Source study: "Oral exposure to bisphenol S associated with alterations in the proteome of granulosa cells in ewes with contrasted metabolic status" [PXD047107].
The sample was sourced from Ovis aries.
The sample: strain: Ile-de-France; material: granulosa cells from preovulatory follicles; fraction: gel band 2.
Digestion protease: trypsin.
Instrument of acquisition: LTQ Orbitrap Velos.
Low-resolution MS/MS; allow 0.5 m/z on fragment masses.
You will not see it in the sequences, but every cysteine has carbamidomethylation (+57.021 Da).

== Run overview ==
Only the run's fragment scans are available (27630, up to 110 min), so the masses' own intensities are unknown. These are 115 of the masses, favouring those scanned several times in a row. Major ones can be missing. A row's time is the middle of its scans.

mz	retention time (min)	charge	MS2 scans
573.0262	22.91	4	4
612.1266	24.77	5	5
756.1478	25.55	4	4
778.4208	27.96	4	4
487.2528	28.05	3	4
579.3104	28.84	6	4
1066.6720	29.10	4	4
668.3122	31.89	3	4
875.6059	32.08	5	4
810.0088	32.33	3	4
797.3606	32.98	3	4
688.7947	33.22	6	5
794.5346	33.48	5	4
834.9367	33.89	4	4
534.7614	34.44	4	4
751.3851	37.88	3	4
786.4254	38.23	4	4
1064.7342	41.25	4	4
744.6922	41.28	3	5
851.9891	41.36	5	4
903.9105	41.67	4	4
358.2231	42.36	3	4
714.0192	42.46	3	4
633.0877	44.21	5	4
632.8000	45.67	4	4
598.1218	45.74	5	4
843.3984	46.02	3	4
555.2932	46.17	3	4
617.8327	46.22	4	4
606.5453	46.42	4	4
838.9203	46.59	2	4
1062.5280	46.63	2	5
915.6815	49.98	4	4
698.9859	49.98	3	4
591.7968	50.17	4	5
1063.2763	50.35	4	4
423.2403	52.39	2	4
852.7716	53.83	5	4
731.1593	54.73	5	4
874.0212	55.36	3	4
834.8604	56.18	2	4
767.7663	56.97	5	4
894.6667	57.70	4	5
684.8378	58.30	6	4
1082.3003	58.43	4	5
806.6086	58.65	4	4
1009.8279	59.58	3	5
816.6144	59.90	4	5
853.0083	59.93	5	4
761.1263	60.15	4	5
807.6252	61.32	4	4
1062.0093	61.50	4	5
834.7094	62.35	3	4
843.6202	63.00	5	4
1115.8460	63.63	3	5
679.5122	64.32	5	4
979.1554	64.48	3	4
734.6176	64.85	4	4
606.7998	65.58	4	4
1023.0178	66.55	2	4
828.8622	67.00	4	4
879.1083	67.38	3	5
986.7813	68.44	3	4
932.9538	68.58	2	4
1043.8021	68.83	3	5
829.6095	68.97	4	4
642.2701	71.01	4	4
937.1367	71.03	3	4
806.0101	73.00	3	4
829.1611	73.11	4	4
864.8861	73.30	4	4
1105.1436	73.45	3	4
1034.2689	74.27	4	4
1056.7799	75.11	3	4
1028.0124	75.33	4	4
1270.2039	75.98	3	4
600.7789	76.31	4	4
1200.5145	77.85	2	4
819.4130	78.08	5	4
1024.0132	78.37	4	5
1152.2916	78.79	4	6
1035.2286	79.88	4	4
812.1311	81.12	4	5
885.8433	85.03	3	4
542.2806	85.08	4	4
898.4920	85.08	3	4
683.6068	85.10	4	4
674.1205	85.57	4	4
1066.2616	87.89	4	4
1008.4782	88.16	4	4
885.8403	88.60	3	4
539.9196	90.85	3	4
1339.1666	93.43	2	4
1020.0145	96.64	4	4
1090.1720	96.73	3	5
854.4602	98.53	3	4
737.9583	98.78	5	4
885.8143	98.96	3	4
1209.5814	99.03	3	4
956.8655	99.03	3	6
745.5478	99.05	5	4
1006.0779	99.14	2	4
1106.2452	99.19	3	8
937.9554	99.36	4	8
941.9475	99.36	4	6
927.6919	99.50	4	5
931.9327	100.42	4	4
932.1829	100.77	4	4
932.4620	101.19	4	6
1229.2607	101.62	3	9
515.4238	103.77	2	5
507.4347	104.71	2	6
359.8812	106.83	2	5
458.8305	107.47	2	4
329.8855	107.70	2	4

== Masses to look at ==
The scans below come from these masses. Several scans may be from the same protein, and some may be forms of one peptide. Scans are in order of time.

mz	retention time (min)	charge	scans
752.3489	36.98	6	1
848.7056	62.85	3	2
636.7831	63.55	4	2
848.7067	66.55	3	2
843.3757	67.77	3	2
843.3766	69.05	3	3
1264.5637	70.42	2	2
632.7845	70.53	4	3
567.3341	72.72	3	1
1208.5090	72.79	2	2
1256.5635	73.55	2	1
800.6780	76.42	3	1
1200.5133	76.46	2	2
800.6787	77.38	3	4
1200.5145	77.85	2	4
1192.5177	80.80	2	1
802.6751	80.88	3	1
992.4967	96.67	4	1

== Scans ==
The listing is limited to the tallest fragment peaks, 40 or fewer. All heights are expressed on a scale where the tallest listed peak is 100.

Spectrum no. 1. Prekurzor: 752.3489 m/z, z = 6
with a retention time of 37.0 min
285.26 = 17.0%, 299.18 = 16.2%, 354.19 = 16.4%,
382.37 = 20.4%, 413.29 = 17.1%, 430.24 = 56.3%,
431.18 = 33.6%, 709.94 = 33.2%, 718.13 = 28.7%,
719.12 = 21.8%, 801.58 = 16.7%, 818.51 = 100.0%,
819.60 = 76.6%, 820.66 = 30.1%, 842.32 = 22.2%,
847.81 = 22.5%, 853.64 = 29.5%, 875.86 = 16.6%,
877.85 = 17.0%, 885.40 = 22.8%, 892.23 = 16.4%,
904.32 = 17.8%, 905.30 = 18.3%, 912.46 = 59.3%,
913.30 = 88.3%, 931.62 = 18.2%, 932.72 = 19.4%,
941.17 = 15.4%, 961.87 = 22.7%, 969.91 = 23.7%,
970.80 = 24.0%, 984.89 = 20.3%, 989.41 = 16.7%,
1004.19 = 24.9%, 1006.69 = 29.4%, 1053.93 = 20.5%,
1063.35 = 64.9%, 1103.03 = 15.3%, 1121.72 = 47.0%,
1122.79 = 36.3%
Interpretation: unassigned

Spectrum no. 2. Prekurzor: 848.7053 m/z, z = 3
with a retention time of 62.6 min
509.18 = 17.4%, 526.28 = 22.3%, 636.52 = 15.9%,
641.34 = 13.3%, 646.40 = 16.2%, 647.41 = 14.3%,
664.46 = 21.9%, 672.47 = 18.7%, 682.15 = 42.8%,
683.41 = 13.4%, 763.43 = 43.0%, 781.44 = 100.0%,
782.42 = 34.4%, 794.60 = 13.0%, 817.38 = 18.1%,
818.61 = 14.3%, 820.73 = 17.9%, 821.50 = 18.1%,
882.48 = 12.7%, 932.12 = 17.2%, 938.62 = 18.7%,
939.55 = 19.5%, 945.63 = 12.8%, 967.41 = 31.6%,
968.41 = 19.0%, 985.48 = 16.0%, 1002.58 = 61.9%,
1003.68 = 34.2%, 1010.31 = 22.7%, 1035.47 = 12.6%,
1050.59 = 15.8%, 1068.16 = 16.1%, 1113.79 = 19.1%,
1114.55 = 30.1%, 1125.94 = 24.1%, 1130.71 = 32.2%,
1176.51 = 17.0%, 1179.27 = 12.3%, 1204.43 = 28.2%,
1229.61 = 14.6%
Interpretation: HGTDDGVVWM(ox)NWQGSWYSM(ox)KK
Certainty: almost certain, 98%
Not ruled out: nothing close
From: Fibrinogen beta chain (JEQ12_007054, A0A836CUX2)
Assignments: 781.44: b8 | 1002.58: y8 | 682.15: b7 | 782.42: b8 13C | 1003.68: y8 13C | 1130.71: y9 | 967.41: b9 | 1114.55: b10 | 1204.43: y20 2+ | 1010.31: y16 2+ | 526.28: b5 | 939.55: a9 | 968.41: b9 13C | 672.47: y5 | 509.18: y4 | 932.12: y14 2+ | 985.48: y8-NH3 | 945.63: y7 | 882.48: y13 2+

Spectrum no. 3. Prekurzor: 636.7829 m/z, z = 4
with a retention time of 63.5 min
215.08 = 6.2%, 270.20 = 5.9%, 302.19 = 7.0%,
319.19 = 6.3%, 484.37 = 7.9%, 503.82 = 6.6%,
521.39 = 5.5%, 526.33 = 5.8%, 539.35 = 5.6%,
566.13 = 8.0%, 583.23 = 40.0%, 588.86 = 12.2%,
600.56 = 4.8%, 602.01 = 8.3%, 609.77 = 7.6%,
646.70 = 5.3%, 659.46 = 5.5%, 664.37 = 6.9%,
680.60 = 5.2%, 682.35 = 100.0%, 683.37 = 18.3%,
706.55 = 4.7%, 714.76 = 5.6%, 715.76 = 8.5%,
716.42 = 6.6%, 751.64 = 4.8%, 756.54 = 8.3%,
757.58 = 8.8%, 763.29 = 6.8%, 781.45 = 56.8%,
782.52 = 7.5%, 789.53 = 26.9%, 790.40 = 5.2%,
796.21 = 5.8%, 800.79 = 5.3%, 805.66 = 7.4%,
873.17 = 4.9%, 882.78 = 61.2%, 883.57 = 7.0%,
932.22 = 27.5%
The same neutral mass as scan 2, at another charge. Recurring here: scan 2's b5, b7, b8, y13 2+ and y14 2+.
Interpretation: HGTDDGVVWM(ox)NWQGSWYSM(ox)KK
Certainty: highly likely, 90%
Not ruled out: nothing close
From: Fibrinogen beta chain (JEQ12_007054, A0A836CUX2)
Assignments: 682.35: b7 | 882.78: y13 2+ | 781.45: b8 | 583.23: b6 | 932.22: y14 2+ | 789.53: y12 2+ | 683.37: b7 13C | 588.86: y13 3+ | 715.76: y11 2+ | 484.37: b9 2+ | 782.52: b8 13C | 664.37: b7-H2O | 526.33: b5

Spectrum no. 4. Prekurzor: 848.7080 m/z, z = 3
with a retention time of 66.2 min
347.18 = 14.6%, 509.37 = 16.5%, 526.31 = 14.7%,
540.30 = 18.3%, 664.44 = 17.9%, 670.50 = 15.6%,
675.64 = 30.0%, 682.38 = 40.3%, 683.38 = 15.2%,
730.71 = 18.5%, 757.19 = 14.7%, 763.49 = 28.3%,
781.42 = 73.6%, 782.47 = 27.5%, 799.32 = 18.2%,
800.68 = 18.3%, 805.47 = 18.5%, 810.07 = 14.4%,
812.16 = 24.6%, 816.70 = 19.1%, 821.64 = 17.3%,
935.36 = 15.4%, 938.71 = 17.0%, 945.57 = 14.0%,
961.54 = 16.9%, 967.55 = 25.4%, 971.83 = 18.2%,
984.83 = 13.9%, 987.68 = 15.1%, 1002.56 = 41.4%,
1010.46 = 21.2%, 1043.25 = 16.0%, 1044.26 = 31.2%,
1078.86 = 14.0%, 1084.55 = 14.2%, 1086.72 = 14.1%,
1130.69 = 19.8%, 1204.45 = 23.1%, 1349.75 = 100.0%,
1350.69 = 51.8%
The same neutral mass as scan 3, in a different charge state, but 3 min later. The peaks in common include scan 3's b5, b7 and b8.
Interpretation: HGTDDGVVWM(ox)NWQGSWYSM(ox)KK
Certainty: highly likely, 90%
Not ruled out: nothing close
From: Fibrinogen beta chain (JEQ12_007054, A0A836CUX2)
Assignments: 781.42: b8 | 1002.56: y8 | 682.38: b7 | 782.47: b8 13C | 967.55: b9 | 1204.45: y20 2+ | 1130.69: y9 | 800.68: b14 2+ | 664.44: b7-H2O | 509.37: y4 | 683.38: b7 13C | 526.31: b5 | 945.57: y7

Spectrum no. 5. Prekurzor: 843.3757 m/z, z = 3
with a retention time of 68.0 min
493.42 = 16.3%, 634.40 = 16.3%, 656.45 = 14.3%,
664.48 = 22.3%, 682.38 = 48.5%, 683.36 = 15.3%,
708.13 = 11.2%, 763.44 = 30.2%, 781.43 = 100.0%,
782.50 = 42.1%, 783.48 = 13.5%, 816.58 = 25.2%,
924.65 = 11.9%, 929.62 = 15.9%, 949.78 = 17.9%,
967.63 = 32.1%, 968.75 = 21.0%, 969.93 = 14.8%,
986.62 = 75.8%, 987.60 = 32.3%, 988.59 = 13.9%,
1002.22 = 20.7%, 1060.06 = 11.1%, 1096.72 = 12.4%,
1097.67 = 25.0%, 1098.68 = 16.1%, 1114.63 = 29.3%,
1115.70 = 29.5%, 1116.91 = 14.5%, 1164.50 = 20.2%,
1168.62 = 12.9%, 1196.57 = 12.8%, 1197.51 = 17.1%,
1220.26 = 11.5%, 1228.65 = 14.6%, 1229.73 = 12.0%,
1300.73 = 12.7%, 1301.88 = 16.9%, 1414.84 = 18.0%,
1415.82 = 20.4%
Against scan 2, the neutral mass is about 15.99 Da lighter. Shared peaks include scan 2's b7 and b9. Moved by the same mass, divided by the ion's charge: that scan's y4 to 493.42, y5 to 656.45, y7 to 929.62, y8 to 986.62, y16 2+ to 1002.22.
Interpretation: HGTDDGVVWM(ox)NWQGSWYSMKK
Certainty: almost certain, 98%
Not ruled out: nothing close
From: Fibrinogen beta chain (JEQ12_007054, A0A836CUX2)
Assignments: 781.43: b8 or y12 2+ | 986.62: y8 | 682.38: b7 | 987.60: y8 13C | 967.63: b9 | 1114.63: y9 or b10 | 1097.67: y9-NH3 | 664.48: b7-H2O | 968.75: b9 13C | 1002.22: y16 2+ | 1414.84: y11 | 493.42: y4 | 1098.68: y9-NH3 13C | 929.62: y7 | 683.36: b7 13C | 1228.65: b11 | 656.45: y5 | 1300.73: y10 | 1229.73: b11 13C | 708.13: y11 2+ or b12 2+

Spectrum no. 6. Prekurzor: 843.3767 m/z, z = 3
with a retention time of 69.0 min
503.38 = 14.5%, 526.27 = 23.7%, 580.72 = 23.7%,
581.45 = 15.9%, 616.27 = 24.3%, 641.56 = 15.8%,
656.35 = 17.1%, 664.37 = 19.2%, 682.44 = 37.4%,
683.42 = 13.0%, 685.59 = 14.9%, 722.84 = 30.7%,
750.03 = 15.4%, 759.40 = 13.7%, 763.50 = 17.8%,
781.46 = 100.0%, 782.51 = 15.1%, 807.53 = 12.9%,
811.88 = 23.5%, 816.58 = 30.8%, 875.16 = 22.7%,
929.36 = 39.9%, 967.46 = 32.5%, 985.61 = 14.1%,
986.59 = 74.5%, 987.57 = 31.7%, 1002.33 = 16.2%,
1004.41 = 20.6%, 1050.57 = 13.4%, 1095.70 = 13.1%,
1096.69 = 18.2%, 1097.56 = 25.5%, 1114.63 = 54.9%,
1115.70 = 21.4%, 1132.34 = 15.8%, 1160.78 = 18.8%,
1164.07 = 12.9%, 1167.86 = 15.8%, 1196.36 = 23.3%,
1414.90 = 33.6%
The same precursor as scan 5. Recurring here: that scan's b7, b9, y5, y7, y8, y11 and y16 2+.
Interpretation: HGTDDGVVWM(ox)NWQGSWYSMKK
Certainty: almost certain, 98%
Not ruled out: nothing close
From: Fibrinogen beta chain (JEQ12_007054, A0A836CUX2)
Assignments: 781.46: b8 or y12 2+ | 986.59: y8 | 1114.63: y9 | 929.36: y7 | 682.44: b7 | 1414.90: y11 | 967.46: b9 | 987.57: y8 13C | 1097.56: y9-NH3 | 526.27: b5 | 1196.36: y20 2+ | 1115.70: y9 13C | 664.37: b7-H2O | 1096.69: y9-H2O or b10-H2O | 656.35: y5 | 1002.33: y16 2+ | 1167.86: y19 2+ | 1050.57: y17-H2O 2+ | 683.42: b7 13C

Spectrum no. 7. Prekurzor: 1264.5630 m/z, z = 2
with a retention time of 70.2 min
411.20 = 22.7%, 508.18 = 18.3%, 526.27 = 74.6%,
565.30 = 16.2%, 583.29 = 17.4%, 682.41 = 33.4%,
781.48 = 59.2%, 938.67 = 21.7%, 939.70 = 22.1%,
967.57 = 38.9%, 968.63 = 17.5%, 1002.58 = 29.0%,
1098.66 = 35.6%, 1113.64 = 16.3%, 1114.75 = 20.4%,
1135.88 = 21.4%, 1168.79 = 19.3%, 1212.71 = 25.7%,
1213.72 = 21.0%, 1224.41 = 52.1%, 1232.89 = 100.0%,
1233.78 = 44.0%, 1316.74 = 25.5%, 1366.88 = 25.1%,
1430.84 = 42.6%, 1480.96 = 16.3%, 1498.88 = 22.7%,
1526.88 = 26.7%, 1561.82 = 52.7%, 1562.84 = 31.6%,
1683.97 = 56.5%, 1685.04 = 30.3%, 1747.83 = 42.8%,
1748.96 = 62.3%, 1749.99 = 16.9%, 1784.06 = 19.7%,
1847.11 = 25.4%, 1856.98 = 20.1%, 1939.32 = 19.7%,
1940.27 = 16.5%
Same neutral mass as scan 6, in a different charge state. A modification may sit on another residue here, which would move the fragments between the two sites. Shared peaks include that scan's b5, b7 and b9.
Interpretation: HGTDDGVVWMNWQGSWYSM(ox)KK
Certainty: almost certain, 99%
Not ruled out: nothing close
From: Fibrinogen beta chain (JEQ12_007054, A0A836CUX2)
Assignments: 526.27: b5 | 781.48: b8 | 1561.82: y12 | 1747.83: y13 | 1430.84: y11 | 967.57: b9 | 1098.66: b10 | 682.41: b7 | 1562.84: y12 13C | 1002.58: y8 | 1526.88: b13 | 1212.71: b11 | 1316.74: y10 | 1847.11: y14 | 411.20: b4 | 1498.88: a13 | 939.70: a9 | 1213.72: b11 13C | 1856.98: b16 | 508.18: b5-H2O | 968.63: b9 13C | 583.29: b6 | 1113.64: y9-NH3 | 565.30: b6-H2O

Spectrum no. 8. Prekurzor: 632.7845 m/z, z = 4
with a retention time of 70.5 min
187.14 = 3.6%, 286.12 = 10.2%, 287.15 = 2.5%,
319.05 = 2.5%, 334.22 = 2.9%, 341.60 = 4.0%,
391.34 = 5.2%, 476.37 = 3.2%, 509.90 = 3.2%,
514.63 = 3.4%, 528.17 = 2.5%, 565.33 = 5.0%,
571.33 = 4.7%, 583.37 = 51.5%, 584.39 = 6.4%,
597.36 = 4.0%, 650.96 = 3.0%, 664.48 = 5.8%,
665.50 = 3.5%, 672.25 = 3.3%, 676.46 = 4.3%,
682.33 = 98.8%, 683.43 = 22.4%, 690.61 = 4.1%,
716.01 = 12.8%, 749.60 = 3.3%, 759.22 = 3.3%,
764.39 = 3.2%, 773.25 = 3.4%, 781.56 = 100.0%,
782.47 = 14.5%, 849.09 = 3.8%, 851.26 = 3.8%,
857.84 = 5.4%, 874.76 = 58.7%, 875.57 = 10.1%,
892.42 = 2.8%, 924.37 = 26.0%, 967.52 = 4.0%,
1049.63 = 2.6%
Same neutral mass as scan 7, at another charge and at about the same time. The peaks in common include that scan's b6, b7 and b9.
Interpretation: HGTDDGVVWMNWQGSWYSM(ox)KK
Certainty: more likely than not, 70%
Not ruled out: HGTDDGVVWM(ox)NWQGSWYSMKK - less likely, 15%
From: Fibrinogen beta chain (JEQ12_007054, A0A836CUX2)
Assignments (first sequence): 781.56: y12 2+ or b8 | 682.33: b7 | 874.76: y13 2+ | 583.37: b6 | 924.37: y14 2+ | 683.43: b7 13C | 716.01: y11 2+ | 584.39: b6 13C | 664.48: b7-H2O | 391.34: b8 2+ | 565.33: b6-H2O | 967.52: b9 | 672.25: y5

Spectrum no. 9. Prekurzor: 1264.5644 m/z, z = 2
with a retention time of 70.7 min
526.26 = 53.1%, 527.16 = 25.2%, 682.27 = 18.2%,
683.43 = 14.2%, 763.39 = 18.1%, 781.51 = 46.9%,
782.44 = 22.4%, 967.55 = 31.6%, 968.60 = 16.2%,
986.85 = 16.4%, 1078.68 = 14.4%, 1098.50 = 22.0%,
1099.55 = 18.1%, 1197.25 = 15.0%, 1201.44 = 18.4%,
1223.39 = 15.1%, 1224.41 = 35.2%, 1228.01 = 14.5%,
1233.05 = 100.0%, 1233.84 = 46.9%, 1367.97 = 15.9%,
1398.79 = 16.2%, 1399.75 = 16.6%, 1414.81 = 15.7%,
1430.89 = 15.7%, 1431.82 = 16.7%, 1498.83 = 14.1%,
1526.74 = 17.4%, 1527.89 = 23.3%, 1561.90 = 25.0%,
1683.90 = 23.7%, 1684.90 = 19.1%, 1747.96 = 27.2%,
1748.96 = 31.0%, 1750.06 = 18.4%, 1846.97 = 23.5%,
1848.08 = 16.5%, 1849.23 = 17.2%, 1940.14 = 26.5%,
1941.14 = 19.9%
Same precursor as scan 7. Shared peaks include scan 7's b8, b9, b10, b13, y11, y12, y13 and y14.
Interpretation: HGTDDGVVWMNWQGSWYSM(ox)KK
Certainty: more likely than not, 75%
Not ruled out: HGTDDGVVWM(ox)NWQGSWYSMKK - less likely, 15%
From: Fibrinogen beta chain (JEQ12_007054, A0A836CUX2)
Assignments (first sequence): 526.26: b5 | 781.51: b8 | 967.55: b9 | 1748.96: y13 13C | 1747.96: y13 | 527.16: b5 13C | 1561.90: y12 | 1846.97: y14 | 782.44: b8 13C | 1098.50: b10 | 682.27: b7 | 1099.55: b10 13C | 763.39: b8-H2O | 1526.74: b13 | 1431.82: y11 13C | 1399.75: b12 13C | 1848.08: y14 13C | 1398.79: b12 | 968.60: b9 13C | 1430.89: y11 | 1498.83: a13

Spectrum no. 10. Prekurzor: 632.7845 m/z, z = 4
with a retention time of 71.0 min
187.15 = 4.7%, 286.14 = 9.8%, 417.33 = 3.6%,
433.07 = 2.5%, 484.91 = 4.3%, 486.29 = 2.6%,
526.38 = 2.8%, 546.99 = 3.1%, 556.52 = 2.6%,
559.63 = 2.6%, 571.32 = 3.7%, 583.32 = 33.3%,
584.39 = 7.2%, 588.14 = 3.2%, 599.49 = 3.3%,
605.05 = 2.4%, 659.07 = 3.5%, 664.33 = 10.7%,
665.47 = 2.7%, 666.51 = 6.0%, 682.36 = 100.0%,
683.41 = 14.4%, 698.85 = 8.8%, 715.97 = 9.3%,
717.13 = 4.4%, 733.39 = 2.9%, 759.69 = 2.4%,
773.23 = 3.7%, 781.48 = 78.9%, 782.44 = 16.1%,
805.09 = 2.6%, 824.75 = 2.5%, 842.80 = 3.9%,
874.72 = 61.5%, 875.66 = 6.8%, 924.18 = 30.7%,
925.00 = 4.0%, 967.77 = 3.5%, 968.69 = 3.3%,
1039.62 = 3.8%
Same neutral mass as scan 7, in a different charge state. The peaks in common include that scan's b5, b6 and b7.
Interpretation: HGTDDGVVWMNWQGSWYSM(ox)KK
Certainty: more likely than not, 65%
Not ruled out: HGTDDGVVWM(ox)NWQGSWYSMKK - less likely, 20%
From: Fibrinogen beta chain (JEQ12_007054, A0A836CUX2)
Assignments (first sequence): 682.36: b7 | 781.48: b8 or y12 2+ | 874.72: y13 2+ | 583.32: b6 | 924.18: y14 2+ | 683.41: b7 13C | 664.33: b7-H2O | 715.97: y11 2+ | 584.39: b6 13C | 659.07: y10 2+ | 526.38: b5 | 665.47: b7-H2O 13C

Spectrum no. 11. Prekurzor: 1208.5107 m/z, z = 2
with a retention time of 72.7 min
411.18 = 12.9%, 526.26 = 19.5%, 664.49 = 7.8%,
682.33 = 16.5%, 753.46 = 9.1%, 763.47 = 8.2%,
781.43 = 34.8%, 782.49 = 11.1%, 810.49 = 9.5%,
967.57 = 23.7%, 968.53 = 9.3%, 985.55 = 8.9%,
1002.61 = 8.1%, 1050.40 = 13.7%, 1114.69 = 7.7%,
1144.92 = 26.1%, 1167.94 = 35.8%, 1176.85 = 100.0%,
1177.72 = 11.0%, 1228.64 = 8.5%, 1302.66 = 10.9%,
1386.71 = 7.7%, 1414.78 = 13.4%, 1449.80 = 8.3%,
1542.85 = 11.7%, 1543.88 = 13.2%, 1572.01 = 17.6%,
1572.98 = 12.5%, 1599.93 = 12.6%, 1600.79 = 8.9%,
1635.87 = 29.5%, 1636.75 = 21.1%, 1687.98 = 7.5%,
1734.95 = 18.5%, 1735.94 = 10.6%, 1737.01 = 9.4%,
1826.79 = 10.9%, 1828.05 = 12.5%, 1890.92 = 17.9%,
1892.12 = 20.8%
Against scan 5, the neutral mass is about 112.10 Da lighter. Recurring here: that scan's b7, b9 and b11. Moved by the same mass: that scan's y11 to 1302.66 (y10 here).
Interpretation: HGTDDGVVWM(ox)NWQGSWYSM(ox)K
Certainty: almost certain, 98%
Not ruled out: nothing close
From: Fibrinogen beta chain (JEQ12_007054, A0A836CUX2)
Assignments: 781.43: b8 | 1635.87: y12 | 967.57: b9 | 1636.75: y12 13C | 526.26: b5 | 1734.95: y13 | 1890.92: y15 | 682.33: b7 | 1414.78: b12 | 1543.88: b13 13C | 411.18: b4 | 1599.93: b14 | 1542.85: b13 | 782.49: b8 13C | 1302.66: y10 | 1735.94: y13 13C | 968.53: b9 13C | 753.46: a8 | 985.55: y8-NH3 | 1600.79: b14 13C | 1228.64: b11 | 1449.80: y11 | 763.47: b8-H2O | 1002.61: y8 | 664.49: b7-H2O | 1386.71: a12 | 1114.69: b10

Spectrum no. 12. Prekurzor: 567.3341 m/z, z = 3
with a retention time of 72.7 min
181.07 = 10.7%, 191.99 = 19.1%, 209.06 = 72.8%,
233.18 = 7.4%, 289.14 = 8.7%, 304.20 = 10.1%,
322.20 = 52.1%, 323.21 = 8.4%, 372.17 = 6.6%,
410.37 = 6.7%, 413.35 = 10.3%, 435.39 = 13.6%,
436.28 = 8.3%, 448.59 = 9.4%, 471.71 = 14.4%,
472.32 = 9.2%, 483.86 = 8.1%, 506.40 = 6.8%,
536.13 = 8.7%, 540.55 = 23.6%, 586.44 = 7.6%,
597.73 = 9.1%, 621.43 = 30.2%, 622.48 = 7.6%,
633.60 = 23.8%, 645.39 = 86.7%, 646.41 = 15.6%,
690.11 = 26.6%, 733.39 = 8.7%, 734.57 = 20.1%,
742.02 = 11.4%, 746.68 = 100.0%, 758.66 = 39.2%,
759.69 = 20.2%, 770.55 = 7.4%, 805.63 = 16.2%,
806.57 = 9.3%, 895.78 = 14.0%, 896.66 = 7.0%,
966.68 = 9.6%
Interpretation: AHLLADIAHISGLVAAK
Certainty: almost certain, 99%
Not ruled out: nothing close
From: Serine hydroxymethyltransferase 2 (SHMT2, A0AC11AT16)
Assignments: 746.68: y15 2+ | 645.39: y7 | 209.06: b2 | 322.20: b3 | 758.66: y8 | 621.43: b6 | 690.11: y14 2+ | 633.60: y13 2+ | 540.55: y11 2+ or y6-H2O | 759.69: y8 13C | 734.57: b7 | 805.63: b8 | 646.41: y7 13C | 471.71: b14 3+ or b9 2+ | 895.78: y9 | 435.39: b4 | 742.02: b15 2+ | 181.07: a2 | 304.20: b3-H2O | 966.68: y10 | 448.59: y9 2+ | 806.57: b8 13C | 289.14: y3 | 483.86: y10 2+ | 622.48: b6 13C | 896.66: y9 13C | 506.40: b5

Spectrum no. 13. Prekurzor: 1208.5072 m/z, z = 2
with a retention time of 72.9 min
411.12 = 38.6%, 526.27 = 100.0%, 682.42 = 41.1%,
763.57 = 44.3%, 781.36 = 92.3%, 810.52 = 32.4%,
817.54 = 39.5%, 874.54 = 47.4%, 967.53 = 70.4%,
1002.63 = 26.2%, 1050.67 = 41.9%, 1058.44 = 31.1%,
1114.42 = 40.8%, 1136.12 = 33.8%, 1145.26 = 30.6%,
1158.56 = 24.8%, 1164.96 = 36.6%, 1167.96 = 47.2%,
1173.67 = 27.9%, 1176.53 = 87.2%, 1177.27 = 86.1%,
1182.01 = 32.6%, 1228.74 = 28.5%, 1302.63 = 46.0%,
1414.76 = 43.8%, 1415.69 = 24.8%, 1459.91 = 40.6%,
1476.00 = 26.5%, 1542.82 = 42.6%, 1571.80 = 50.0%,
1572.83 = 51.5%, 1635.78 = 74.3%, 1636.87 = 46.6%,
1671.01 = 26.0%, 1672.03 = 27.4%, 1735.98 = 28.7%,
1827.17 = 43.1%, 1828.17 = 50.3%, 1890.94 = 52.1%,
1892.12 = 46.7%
The same precursor as scan 11 and at about the same time. Shared peaks include scan 11's b10, b11, b12, b13, y8, y10, y12 and y15.
Interpretation: HGTDDGVVWM(ox)NWQGSWYSM(ox)K
Certainty: almost certain, 98%
Not ruled out: nothing close
From: Fibrinogen beta chain (JEQ12_007054, A0A836CUX2)
Assignments: 526.27: b5 | 781.36: b8 | 1635.78: y12 | 967.53: b9 | 1890.94: y15 | 874.54: y7 | 1892.12: y15 13C | 1636.87: y12 13C | 1302.63: y10 | 1414.76: b12 | 1542.82: b13 | 682.42: b7 | 1114.42: b10 | 817.54: y6 | 411.12: b4 | 1228.74: b11 | 1002.63: y8 | 1415.69: b12 13C

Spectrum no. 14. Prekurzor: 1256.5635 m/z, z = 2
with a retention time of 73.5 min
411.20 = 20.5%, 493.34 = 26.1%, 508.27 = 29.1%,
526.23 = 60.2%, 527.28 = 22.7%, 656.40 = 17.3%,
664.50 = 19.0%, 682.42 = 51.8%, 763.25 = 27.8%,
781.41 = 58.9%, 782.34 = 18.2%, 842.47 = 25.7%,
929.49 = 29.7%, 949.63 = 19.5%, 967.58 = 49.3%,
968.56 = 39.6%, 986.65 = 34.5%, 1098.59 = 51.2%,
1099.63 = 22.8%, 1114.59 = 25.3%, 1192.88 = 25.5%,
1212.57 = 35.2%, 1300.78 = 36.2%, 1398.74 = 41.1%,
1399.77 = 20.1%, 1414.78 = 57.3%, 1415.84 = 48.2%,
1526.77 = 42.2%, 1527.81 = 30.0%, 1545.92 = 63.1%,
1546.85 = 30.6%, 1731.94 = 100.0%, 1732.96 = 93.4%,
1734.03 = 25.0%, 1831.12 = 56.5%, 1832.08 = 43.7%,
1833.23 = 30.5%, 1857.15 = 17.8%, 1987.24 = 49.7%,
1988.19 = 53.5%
Relative to scan 5, the neutral mass is about 15.99 Da lighter. The peaks in common include scan 5's b7, b9, y4, y5, y7, y8, y10 and y11. Shifted by that mass: scan 5's b11 to 1212.57.
Interpretation: HGTDDGVVWMNWQGSWYSMKK
Certainty: almost certain, 99%
Not ruled out: nothing close
From: Fibrinogen beta chain (JEQ12_007054, A0A836CUX2)
Assignments: 1731.94: y13 | 1732.96: y13 13C | 1545.92: y12 | 526.23: b5 | 781.41: b8 | 1414.78: y11 | 1831.12: y14 | 1988.19: y16 13C | 682.42: b7 | 1098.59: b10 | 1987.24: y16 | 967.58: b9 | 1415.84: y11 13C | 1832.08: y14 13C | 1526.77: b13 | 1398.74: b12 | 1300.78: y10 | 1212.57: b11 | 986.65: y8 | 1546.85: y12 13C | 1527.81: b13 13C | 929.49: y7 | 508.27: b5-H2O | 493.34: y4 | 842.47: y6 | 1114.59: y9 | 1099.63: b10 13C | 527.28: b5 13C | 411.20: b4 | 1399.77: b12 13C | 949.63: b9-H2O | 664.50: b7-H2O | 782.34: b8 13C | 656.40: y5

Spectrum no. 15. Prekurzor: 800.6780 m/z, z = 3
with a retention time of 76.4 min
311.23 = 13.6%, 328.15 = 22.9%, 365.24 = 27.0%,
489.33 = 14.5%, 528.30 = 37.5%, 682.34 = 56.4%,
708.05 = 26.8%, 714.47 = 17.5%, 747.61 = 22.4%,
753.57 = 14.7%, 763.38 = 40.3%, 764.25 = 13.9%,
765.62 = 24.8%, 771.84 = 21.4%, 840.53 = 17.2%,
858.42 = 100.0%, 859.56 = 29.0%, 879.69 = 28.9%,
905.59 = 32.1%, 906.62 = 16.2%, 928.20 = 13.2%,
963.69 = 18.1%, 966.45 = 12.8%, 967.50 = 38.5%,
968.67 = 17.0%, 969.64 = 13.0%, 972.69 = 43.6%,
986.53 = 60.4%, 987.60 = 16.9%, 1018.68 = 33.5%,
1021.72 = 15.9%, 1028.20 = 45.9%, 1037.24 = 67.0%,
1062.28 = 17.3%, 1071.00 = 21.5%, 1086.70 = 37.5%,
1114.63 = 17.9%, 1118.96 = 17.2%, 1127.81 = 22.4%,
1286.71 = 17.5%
Compared with scan 13, this peptide measures about 15.99 Da lighter. The peaks in common include scan 13's b7, b9 and b10. Shifted by that mass: that scan's y7 to 858.42, y8 to 986.53, y10 to 1286.71.
Interpretation: HGTDDGVVWM(ox)NWQGSWYSMK
Certainty: almost certain, 99%
Not ruled out: nothing close
From: Fibrinogen beta chain (JEQ12_007054, A0A836CUX2)
Assignments: 858.42: y7 | 986.53: y8 | 682.34: b7 | 967.50: b9 | 528.30: y4 | 1018.68: b17 2+ | 859.56: y7 13C | 365.24: y3 | 708.05: b12 2+ | 1127.81: b19 2+ | 771.84: b13 2+ | 1114.63: b10 | 1286.71: y10 | 714.47: y5 | 1062.28: b18 2+ | 840.53: y7-H2O | 968.67: b9 13C | 987.60: y8 13C

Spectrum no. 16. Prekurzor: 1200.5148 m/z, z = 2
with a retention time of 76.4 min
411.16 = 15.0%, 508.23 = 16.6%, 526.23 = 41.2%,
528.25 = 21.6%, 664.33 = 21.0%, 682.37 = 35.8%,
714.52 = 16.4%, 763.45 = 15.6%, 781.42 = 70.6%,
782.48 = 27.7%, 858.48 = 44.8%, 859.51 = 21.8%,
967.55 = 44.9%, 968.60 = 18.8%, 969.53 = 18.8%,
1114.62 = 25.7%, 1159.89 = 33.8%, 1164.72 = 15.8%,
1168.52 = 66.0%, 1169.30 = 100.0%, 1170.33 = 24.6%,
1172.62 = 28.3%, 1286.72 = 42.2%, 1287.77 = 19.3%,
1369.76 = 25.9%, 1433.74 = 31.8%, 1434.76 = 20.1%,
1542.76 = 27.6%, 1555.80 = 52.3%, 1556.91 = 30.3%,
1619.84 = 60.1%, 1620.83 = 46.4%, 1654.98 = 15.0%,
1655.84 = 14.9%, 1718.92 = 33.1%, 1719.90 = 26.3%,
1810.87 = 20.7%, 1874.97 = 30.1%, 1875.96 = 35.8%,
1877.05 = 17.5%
The same neutral mass as scan 15, at another charge and at about the same time. Recurring here: that scan's b7, b9, b10, y4, y5, y7 and y10.
Interpretation: HGTDDGVVWM(ox)NWQGSWYSMK
Certainty: almost certain, 99%
Not ruled out: nothing close
From: Fibrinogen beta chain (JEQ12_007054, A0A836CUX2)
Assignments: 781.42: b8 | 1619.84: y12 | 1620.83: y12 13C | 967.55: b9 | 858.48: y7 | 1286.72: y10 | 526.23: b5 | 682.37: b7 | 1875.96: y15 13C | 1718.92: y13 | 1433.74: y11 | 1874.97: y15 | 1172.62: y9 | 782.48: b8 13C | 1542.76: b13 | 1719.90: y13 13C | 1114.62: b10 | 859.51: y7 13C | 528.25: y4 | 664.33: b7-H2O | 1434.76: y11 13C | 1287.77: y10 13C | 968.60: b9 13C | 508.23: b5-H2O | 714.52: y5 | 763.45: b8-H2O | 411.16: b4

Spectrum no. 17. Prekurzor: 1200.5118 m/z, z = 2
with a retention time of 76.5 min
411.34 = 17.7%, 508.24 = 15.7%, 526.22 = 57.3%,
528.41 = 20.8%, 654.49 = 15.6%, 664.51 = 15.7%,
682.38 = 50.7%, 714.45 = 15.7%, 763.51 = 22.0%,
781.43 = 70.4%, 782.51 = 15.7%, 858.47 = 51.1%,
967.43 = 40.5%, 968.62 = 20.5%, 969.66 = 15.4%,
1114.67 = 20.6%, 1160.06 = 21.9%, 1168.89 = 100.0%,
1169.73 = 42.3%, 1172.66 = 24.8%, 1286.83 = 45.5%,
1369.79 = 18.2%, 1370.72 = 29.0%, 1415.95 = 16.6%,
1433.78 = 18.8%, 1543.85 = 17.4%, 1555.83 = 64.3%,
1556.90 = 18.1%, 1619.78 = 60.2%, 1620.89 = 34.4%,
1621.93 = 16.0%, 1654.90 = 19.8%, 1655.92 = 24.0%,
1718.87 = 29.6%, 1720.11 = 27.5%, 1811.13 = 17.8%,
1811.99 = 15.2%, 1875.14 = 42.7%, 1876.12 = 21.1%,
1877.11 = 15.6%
Same neutral mass as scan 15, in a different charge state and at about the same time. Shared peaks include that scan's b7, b9, b10, y4, y5, y7 and y10.
Interpretation: HGTDDGVVWM(ox)NWQGSWYSMK
Certainty: almost certain, 99%
Not ruled out: nothing close
From: Fibrinogen beta chain (JEQ12_007054, A0A836CUX2)
Assignments: 781.43: b8 | 1619.78: y12 | 526.22: b5 | 858.47: y7 | 682.38: b7 | 1286.83: y10 | 1875.14: y15 | 967.43: b9 | 1620.89: y12 13C | 1718.87: y13 | 1172.66: y9 | 763.51: b8-H2O | 1876.12: y15 13C | 528.41: y4 | 1114.67: b10 | 968.62: b9 13C | 1433.78: y11 | 411.34: b4 | 664.51: b7-H2O | 782.51: b8 13C | 714.45: y5 | 508.24: b5-H2O | 654.49: a7

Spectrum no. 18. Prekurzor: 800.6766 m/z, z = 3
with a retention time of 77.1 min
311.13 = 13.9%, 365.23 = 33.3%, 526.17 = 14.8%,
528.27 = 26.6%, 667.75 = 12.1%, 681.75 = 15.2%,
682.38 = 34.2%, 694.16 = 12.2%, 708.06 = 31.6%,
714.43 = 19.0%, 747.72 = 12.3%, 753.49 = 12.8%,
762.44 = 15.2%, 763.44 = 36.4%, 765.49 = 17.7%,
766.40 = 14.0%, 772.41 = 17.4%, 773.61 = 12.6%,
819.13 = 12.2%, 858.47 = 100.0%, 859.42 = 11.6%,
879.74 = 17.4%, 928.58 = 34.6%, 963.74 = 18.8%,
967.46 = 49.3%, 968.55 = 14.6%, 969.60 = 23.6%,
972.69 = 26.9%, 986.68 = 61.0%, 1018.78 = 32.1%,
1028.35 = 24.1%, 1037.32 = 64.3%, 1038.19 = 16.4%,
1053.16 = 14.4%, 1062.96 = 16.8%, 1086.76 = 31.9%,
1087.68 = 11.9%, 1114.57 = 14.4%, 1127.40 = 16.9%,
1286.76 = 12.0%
The same neutral mass as scan 17, at another charge. Shared peaks include scan 17's b5, b7, b9, b10, y4, y5, y7 and y10.
Interpretation: HGTDDGVVWM(ox)NWQGSWYSMK
Certainty: almost certain, 99%
Not ruled out: nothing close
From: Fibrinogen beta chain (JEQ12_007054, A0A836CUX2)
Assignments: 858.47: y7 | 986.68: y8 or y16-H2O 2+ | 967.46: b9 | 682.38: b7 | 365.23: y3 | 1018.78: b17 2+ | 708.06: b12 2+ | 528.27: y4 | 714.43: y5 | 1127.40: b19 2+ | 526.17: b5 | 1114.57: b10 | 1053.16: y17 2+ or b18-H2O 2+ | 1286.76: y10 | 859.42: y7 13C

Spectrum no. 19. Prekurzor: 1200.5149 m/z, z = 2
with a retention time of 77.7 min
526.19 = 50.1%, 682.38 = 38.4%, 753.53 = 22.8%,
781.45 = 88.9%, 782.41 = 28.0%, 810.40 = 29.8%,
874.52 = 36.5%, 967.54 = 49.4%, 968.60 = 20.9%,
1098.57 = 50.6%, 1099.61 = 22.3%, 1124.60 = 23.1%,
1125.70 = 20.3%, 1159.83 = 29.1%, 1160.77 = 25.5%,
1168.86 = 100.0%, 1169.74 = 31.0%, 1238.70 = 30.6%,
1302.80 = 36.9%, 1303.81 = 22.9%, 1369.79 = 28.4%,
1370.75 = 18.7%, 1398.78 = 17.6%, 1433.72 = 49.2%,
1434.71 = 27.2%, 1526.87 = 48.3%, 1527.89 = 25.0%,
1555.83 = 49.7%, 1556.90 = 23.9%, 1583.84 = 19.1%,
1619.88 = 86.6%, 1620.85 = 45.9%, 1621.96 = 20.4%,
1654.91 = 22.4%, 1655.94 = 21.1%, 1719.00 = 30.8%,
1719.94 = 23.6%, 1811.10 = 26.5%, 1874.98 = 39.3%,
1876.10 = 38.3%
The same precursor as scan 16. A modification may sit on another residue here, which would move the fragments between the two sites. Shared peaks include scan 16's b5, b7, b8, b9, y11, y12, y13 and y15.
Interpretation: HGTDDGVVWMNWQGSWYSM(ox)K
Certainty: highly likely, 90%
Not ruled out: nothing close
From: Fibrinogen beta chain (JEQ12_007054, A0A836CUX2)
Assignments: 781.45: b8 | 1619.88: y12 | 1098.57: b10 | 526.19: b5 | 967.54: b9 | 1433.72: y11 | 1526.87: b13 | 1620.85: y12 13C | 1874.98: y15 | 682.38: b7 | 1876.10: y15 13C | 1302.80: y10 | 874.52: y7 | 1719.00: y13 | 810.40: y12 2+ | 782.41: b8 13C | 1434.71: y11 13C | 1527.89: b13 13C | 1719.94: y13 13C | 1303.81: y10 13C | 753.53: a8 | 1099.61: b10 13C | 968.60: b9 13C | 1583.84: b14 | 1398.78: b12

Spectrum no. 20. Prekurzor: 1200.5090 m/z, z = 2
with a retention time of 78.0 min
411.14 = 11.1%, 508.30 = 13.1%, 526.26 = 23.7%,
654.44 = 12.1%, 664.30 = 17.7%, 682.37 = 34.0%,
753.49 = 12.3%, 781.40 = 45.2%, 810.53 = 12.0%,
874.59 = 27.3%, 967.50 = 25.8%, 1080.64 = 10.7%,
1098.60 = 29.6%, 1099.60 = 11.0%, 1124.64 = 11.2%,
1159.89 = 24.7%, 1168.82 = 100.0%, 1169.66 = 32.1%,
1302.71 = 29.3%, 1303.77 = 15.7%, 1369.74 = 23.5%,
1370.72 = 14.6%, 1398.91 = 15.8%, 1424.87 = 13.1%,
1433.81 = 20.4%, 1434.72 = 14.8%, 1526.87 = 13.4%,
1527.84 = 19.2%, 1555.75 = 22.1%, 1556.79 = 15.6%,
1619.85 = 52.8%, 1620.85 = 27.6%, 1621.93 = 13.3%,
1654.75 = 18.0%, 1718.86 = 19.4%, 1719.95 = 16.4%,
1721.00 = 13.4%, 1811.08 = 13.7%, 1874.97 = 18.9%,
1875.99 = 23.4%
Same neutral mass as scan 18, at another charge. A modification may sit on another residue here, which would move the fragments between the two sites. The peaks in common include scan 18's b5, b7 and b9.
Interpretation: HGTDDGVVWMNWQGSWYSM(ox)K
Certainty: highly likely, 90%
Not ruled out: nothing close
From: Fibrinogen beta chain (JEQ12_007054, A0A836CUX2)
Assignments: 1619.85: y12 | 781.40: b8 | 682.37: b7 | 1098.60: b10 | 1302.71: y10 | 1620.85: y12 13C | 874.59: y7 | 967.50: b9 | 526.26: b5 | 1875.99: y15 13C | 1555.75: a14 | 1433.81: y11 | 1718.86: y13 | 1874.97: y15 | 664.30: b7-H2O | 1719.95: y13 13C | 1398.91: b12 | 1303.77: y10 13C | 1434.72: y11 13C | 1526.87: b13 | 508.30: b5-H2O | 753.49: a8 | 654.44: a7 | 810.53: y12 2+ | 411.14: b4 | 1099.60: b10 13C | 1080.64: b10-H2O

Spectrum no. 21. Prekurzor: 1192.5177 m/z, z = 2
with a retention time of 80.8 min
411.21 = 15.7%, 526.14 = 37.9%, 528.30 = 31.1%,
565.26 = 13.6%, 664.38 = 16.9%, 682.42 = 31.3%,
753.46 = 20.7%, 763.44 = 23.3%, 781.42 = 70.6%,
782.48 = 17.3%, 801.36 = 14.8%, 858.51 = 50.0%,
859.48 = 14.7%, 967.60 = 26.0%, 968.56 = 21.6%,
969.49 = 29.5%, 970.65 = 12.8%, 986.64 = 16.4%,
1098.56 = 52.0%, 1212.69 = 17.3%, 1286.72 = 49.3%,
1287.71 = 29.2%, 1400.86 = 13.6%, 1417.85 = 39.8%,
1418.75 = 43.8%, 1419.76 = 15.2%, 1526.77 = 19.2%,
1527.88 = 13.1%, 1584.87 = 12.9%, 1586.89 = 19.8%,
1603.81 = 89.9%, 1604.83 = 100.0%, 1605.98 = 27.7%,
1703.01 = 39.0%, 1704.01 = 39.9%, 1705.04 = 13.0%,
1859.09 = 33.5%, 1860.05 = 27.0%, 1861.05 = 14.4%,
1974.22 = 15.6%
Against scan 20, the neutral mass is about 15.98 Da lighter. The peaks in common include that scan's b4, b5, b7, b8, b9, b10 and b13. Moved by the same mass: that scan's y7 to 858.51, y10 to 1286.72, y11 to 1417.85, y12 to 1603.81, y13 to 1703.01.
Interpretation: HGTDDGVVWMNWQGSWYSMK
Certainty: almost certain, 99%
Not ruled out: nothing close
From: Fibrinogen beta chain (JEQ12_007054, A0A836CUX2)
Assignments: 1604.83: y12 13C | 1603.81: y12 | 781.42: b8 | 1098.56: b10 | 858.51: y7 | 1286.72: y10 | 1418.75: y11 13C | 1704.01: y13 13C | 1417.85: y11 | 1703.01: y13 | 526.14: b5 | 1859.09: y15 | 682.42: b7 | 528.30: y4 | 969.49: y8-NH3 | 1287.71: y10 13C | 1860.05: y15 13C | 967.60: b9 | 763.44: b8-H2O | 753.46: a8 | 1586.89: y12-NH3 | 1526.77: b13 | 782.48: b8 13C | 1212.69: b11 | 664.38: b7-H2O | 986.64: y8 | 411.21: b4 | 1974.22: y16 | 801.36: y6 | 859.48: y7 13C | 565.26: b6-H2O | 1527.88: b13 13C | 970.65: y8-NH3 13C

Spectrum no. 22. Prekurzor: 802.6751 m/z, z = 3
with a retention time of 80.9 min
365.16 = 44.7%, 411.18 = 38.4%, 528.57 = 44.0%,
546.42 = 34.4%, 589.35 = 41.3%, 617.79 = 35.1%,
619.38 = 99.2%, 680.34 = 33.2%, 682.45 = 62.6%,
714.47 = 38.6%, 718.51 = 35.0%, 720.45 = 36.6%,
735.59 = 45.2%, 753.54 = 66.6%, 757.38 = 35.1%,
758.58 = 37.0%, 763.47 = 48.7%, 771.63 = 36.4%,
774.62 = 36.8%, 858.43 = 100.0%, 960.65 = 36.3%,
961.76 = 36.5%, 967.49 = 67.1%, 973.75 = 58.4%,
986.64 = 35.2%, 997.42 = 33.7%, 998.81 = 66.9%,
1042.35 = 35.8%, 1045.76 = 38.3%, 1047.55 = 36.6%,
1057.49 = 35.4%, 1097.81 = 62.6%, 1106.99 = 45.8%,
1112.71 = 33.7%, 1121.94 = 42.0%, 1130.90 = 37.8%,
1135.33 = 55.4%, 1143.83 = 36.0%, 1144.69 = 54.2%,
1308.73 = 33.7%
Interpretation: no reliable match

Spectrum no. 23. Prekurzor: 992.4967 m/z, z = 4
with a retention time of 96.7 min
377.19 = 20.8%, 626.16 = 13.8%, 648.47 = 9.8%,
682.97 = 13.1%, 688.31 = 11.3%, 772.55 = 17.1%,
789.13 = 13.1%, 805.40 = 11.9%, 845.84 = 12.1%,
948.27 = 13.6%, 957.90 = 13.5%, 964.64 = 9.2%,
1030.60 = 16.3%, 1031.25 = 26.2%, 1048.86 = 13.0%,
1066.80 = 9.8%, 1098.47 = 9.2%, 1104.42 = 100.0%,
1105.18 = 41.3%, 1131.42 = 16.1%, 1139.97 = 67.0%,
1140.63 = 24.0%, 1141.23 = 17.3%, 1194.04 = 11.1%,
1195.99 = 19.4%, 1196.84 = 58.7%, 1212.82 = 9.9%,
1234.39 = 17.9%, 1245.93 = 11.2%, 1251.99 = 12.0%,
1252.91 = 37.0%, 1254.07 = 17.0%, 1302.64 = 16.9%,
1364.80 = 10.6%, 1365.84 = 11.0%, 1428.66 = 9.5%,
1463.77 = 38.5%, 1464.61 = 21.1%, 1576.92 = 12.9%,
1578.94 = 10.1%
Interpretation: ASVMLEHDPQYAVILAFDVRIERDAQEMADSLGVR plus a sodium ion in place of a proton (+21.982 Da), site not determined
Certainty: about even, 40%
Not ruled out: AFSTCSSHLLVVSLFYVSSSLTYFRPKSNNSPENK - less likely, 5%; another sequence or form - about even, 55%
From: Eukaryotic translation initiation factor 5B (EIF5B, A0AC11BJI8), if the peptide is right
Assignments (first sequence): 1104.42: y19 2+ | 1139.97: y20 2+ or b20 2+ | 1463.77: b13 | 1252.91: y22 2+ | 1464.61: b13 13C | 1195.99: y21 2+ or b21 2+ | 772.55: b7-H2O | 1302.64: y23 2+ | 1030.60: y18 2+ | 682.97: b12 2+ | 789.13: b14 2+ or y14 2+ | 1576.92: y14 or b14 | 845.84: b15 2+ or y15 2+ | 1194.04: y31 3+ | 1365.84: b12 13C | 1364.80: b12

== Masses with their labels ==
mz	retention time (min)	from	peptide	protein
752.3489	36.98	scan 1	unlabelled	-
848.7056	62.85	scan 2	HGTDDGVVWM(ox)NWQGSWYSM(ox)KK	Fibrinogen beta chain (A0A836CUX2)
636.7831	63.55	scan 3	HGTDDGVVWM(ox)NWQGSWYSM(ox)KK	Fibrinogen beta chain (A0A836CUX2)
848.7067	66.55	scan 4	HGTDDGVVWM(ox)NWQGSWYSM(ox)KK	Fibrinogen beta chain (A0A836CUX2)
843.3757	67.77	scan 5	HGTDDGVVWM(ox)NWQGSWYSMKK	Fibrinogen beta chain (A0A836CUX2)
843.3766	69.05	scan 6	HGTDDGVVWM(ox)NWQGSWYSMKK	Fibrinogen beta chain (A0A836CUX2)
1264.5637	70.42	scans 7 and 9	HGTDDGVVWMNWQGSWYSM(ox)KK	Fibrinogen beta chain (A0A836CUX2)
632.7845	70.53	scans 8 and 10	HGTDDGVVWMNWQGSWYSM(ox)KK (site uncertain)	Fibrinogen beta chain (A0A836CUX2)
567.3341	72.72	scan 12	AHLLADIAHISGLVAAK	SHMT2
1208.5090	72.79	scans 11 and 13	HGTDDGVVWM(ox)NWQGSWYSM(ox)K	Fibrinogen beta chain (A0A836CUX2)
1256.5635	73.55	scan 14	HGTDDGVVWMNWQGSWYSMKK	Fibrinogen beta chain (A0A836CUX2)
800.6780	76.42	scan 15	HGTDDGVVWM(ox)NWQGSWYSMK	Fibrinogen beta chain (A0A836CUX2)
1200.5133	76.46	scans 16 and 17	HGTDDGVVWM(ox)NWQGSWYSMK	Fibrinogen beta chain (A0A836CUX2)
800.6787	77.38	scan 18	HGTDDGVVWM(ox)NWQGSWYSMK	Fibrinogen beta chain (A0A836CUX2)
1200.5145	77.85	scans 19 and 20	HGTDDGVVWMNWQGSWYSM(ox)K	Fibrinogen beta chain (A0A836CUX2)
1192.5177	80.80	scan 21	HGTDDGVVWMNWQGSWYSMK	Fibrinogen beta chain (A0A836CUX2)
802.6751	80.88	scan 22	unlabelled	-
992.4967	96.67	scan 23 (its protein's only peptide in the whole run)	ASVMLEHDPQYAVILAFDVRIERDAQEMADSLGVR and a sodium ion in place of a proton (+21.982 Da), position not fixed by the fragments (only a guess)	EIF5B, if the peptide is right (rests on one peptide)

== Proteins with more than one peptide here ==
- Scans 2, 3, 4, 5, 6, 7, 8, 9, 10, 11, 13, 14, 15, 16, 17, 18, 19, 20 and 21: 2 peptides of Fibrinogen beta chain (JEQ12_007054, A0A836CUX2). These scans cover residues 462-482 of its 494 residues.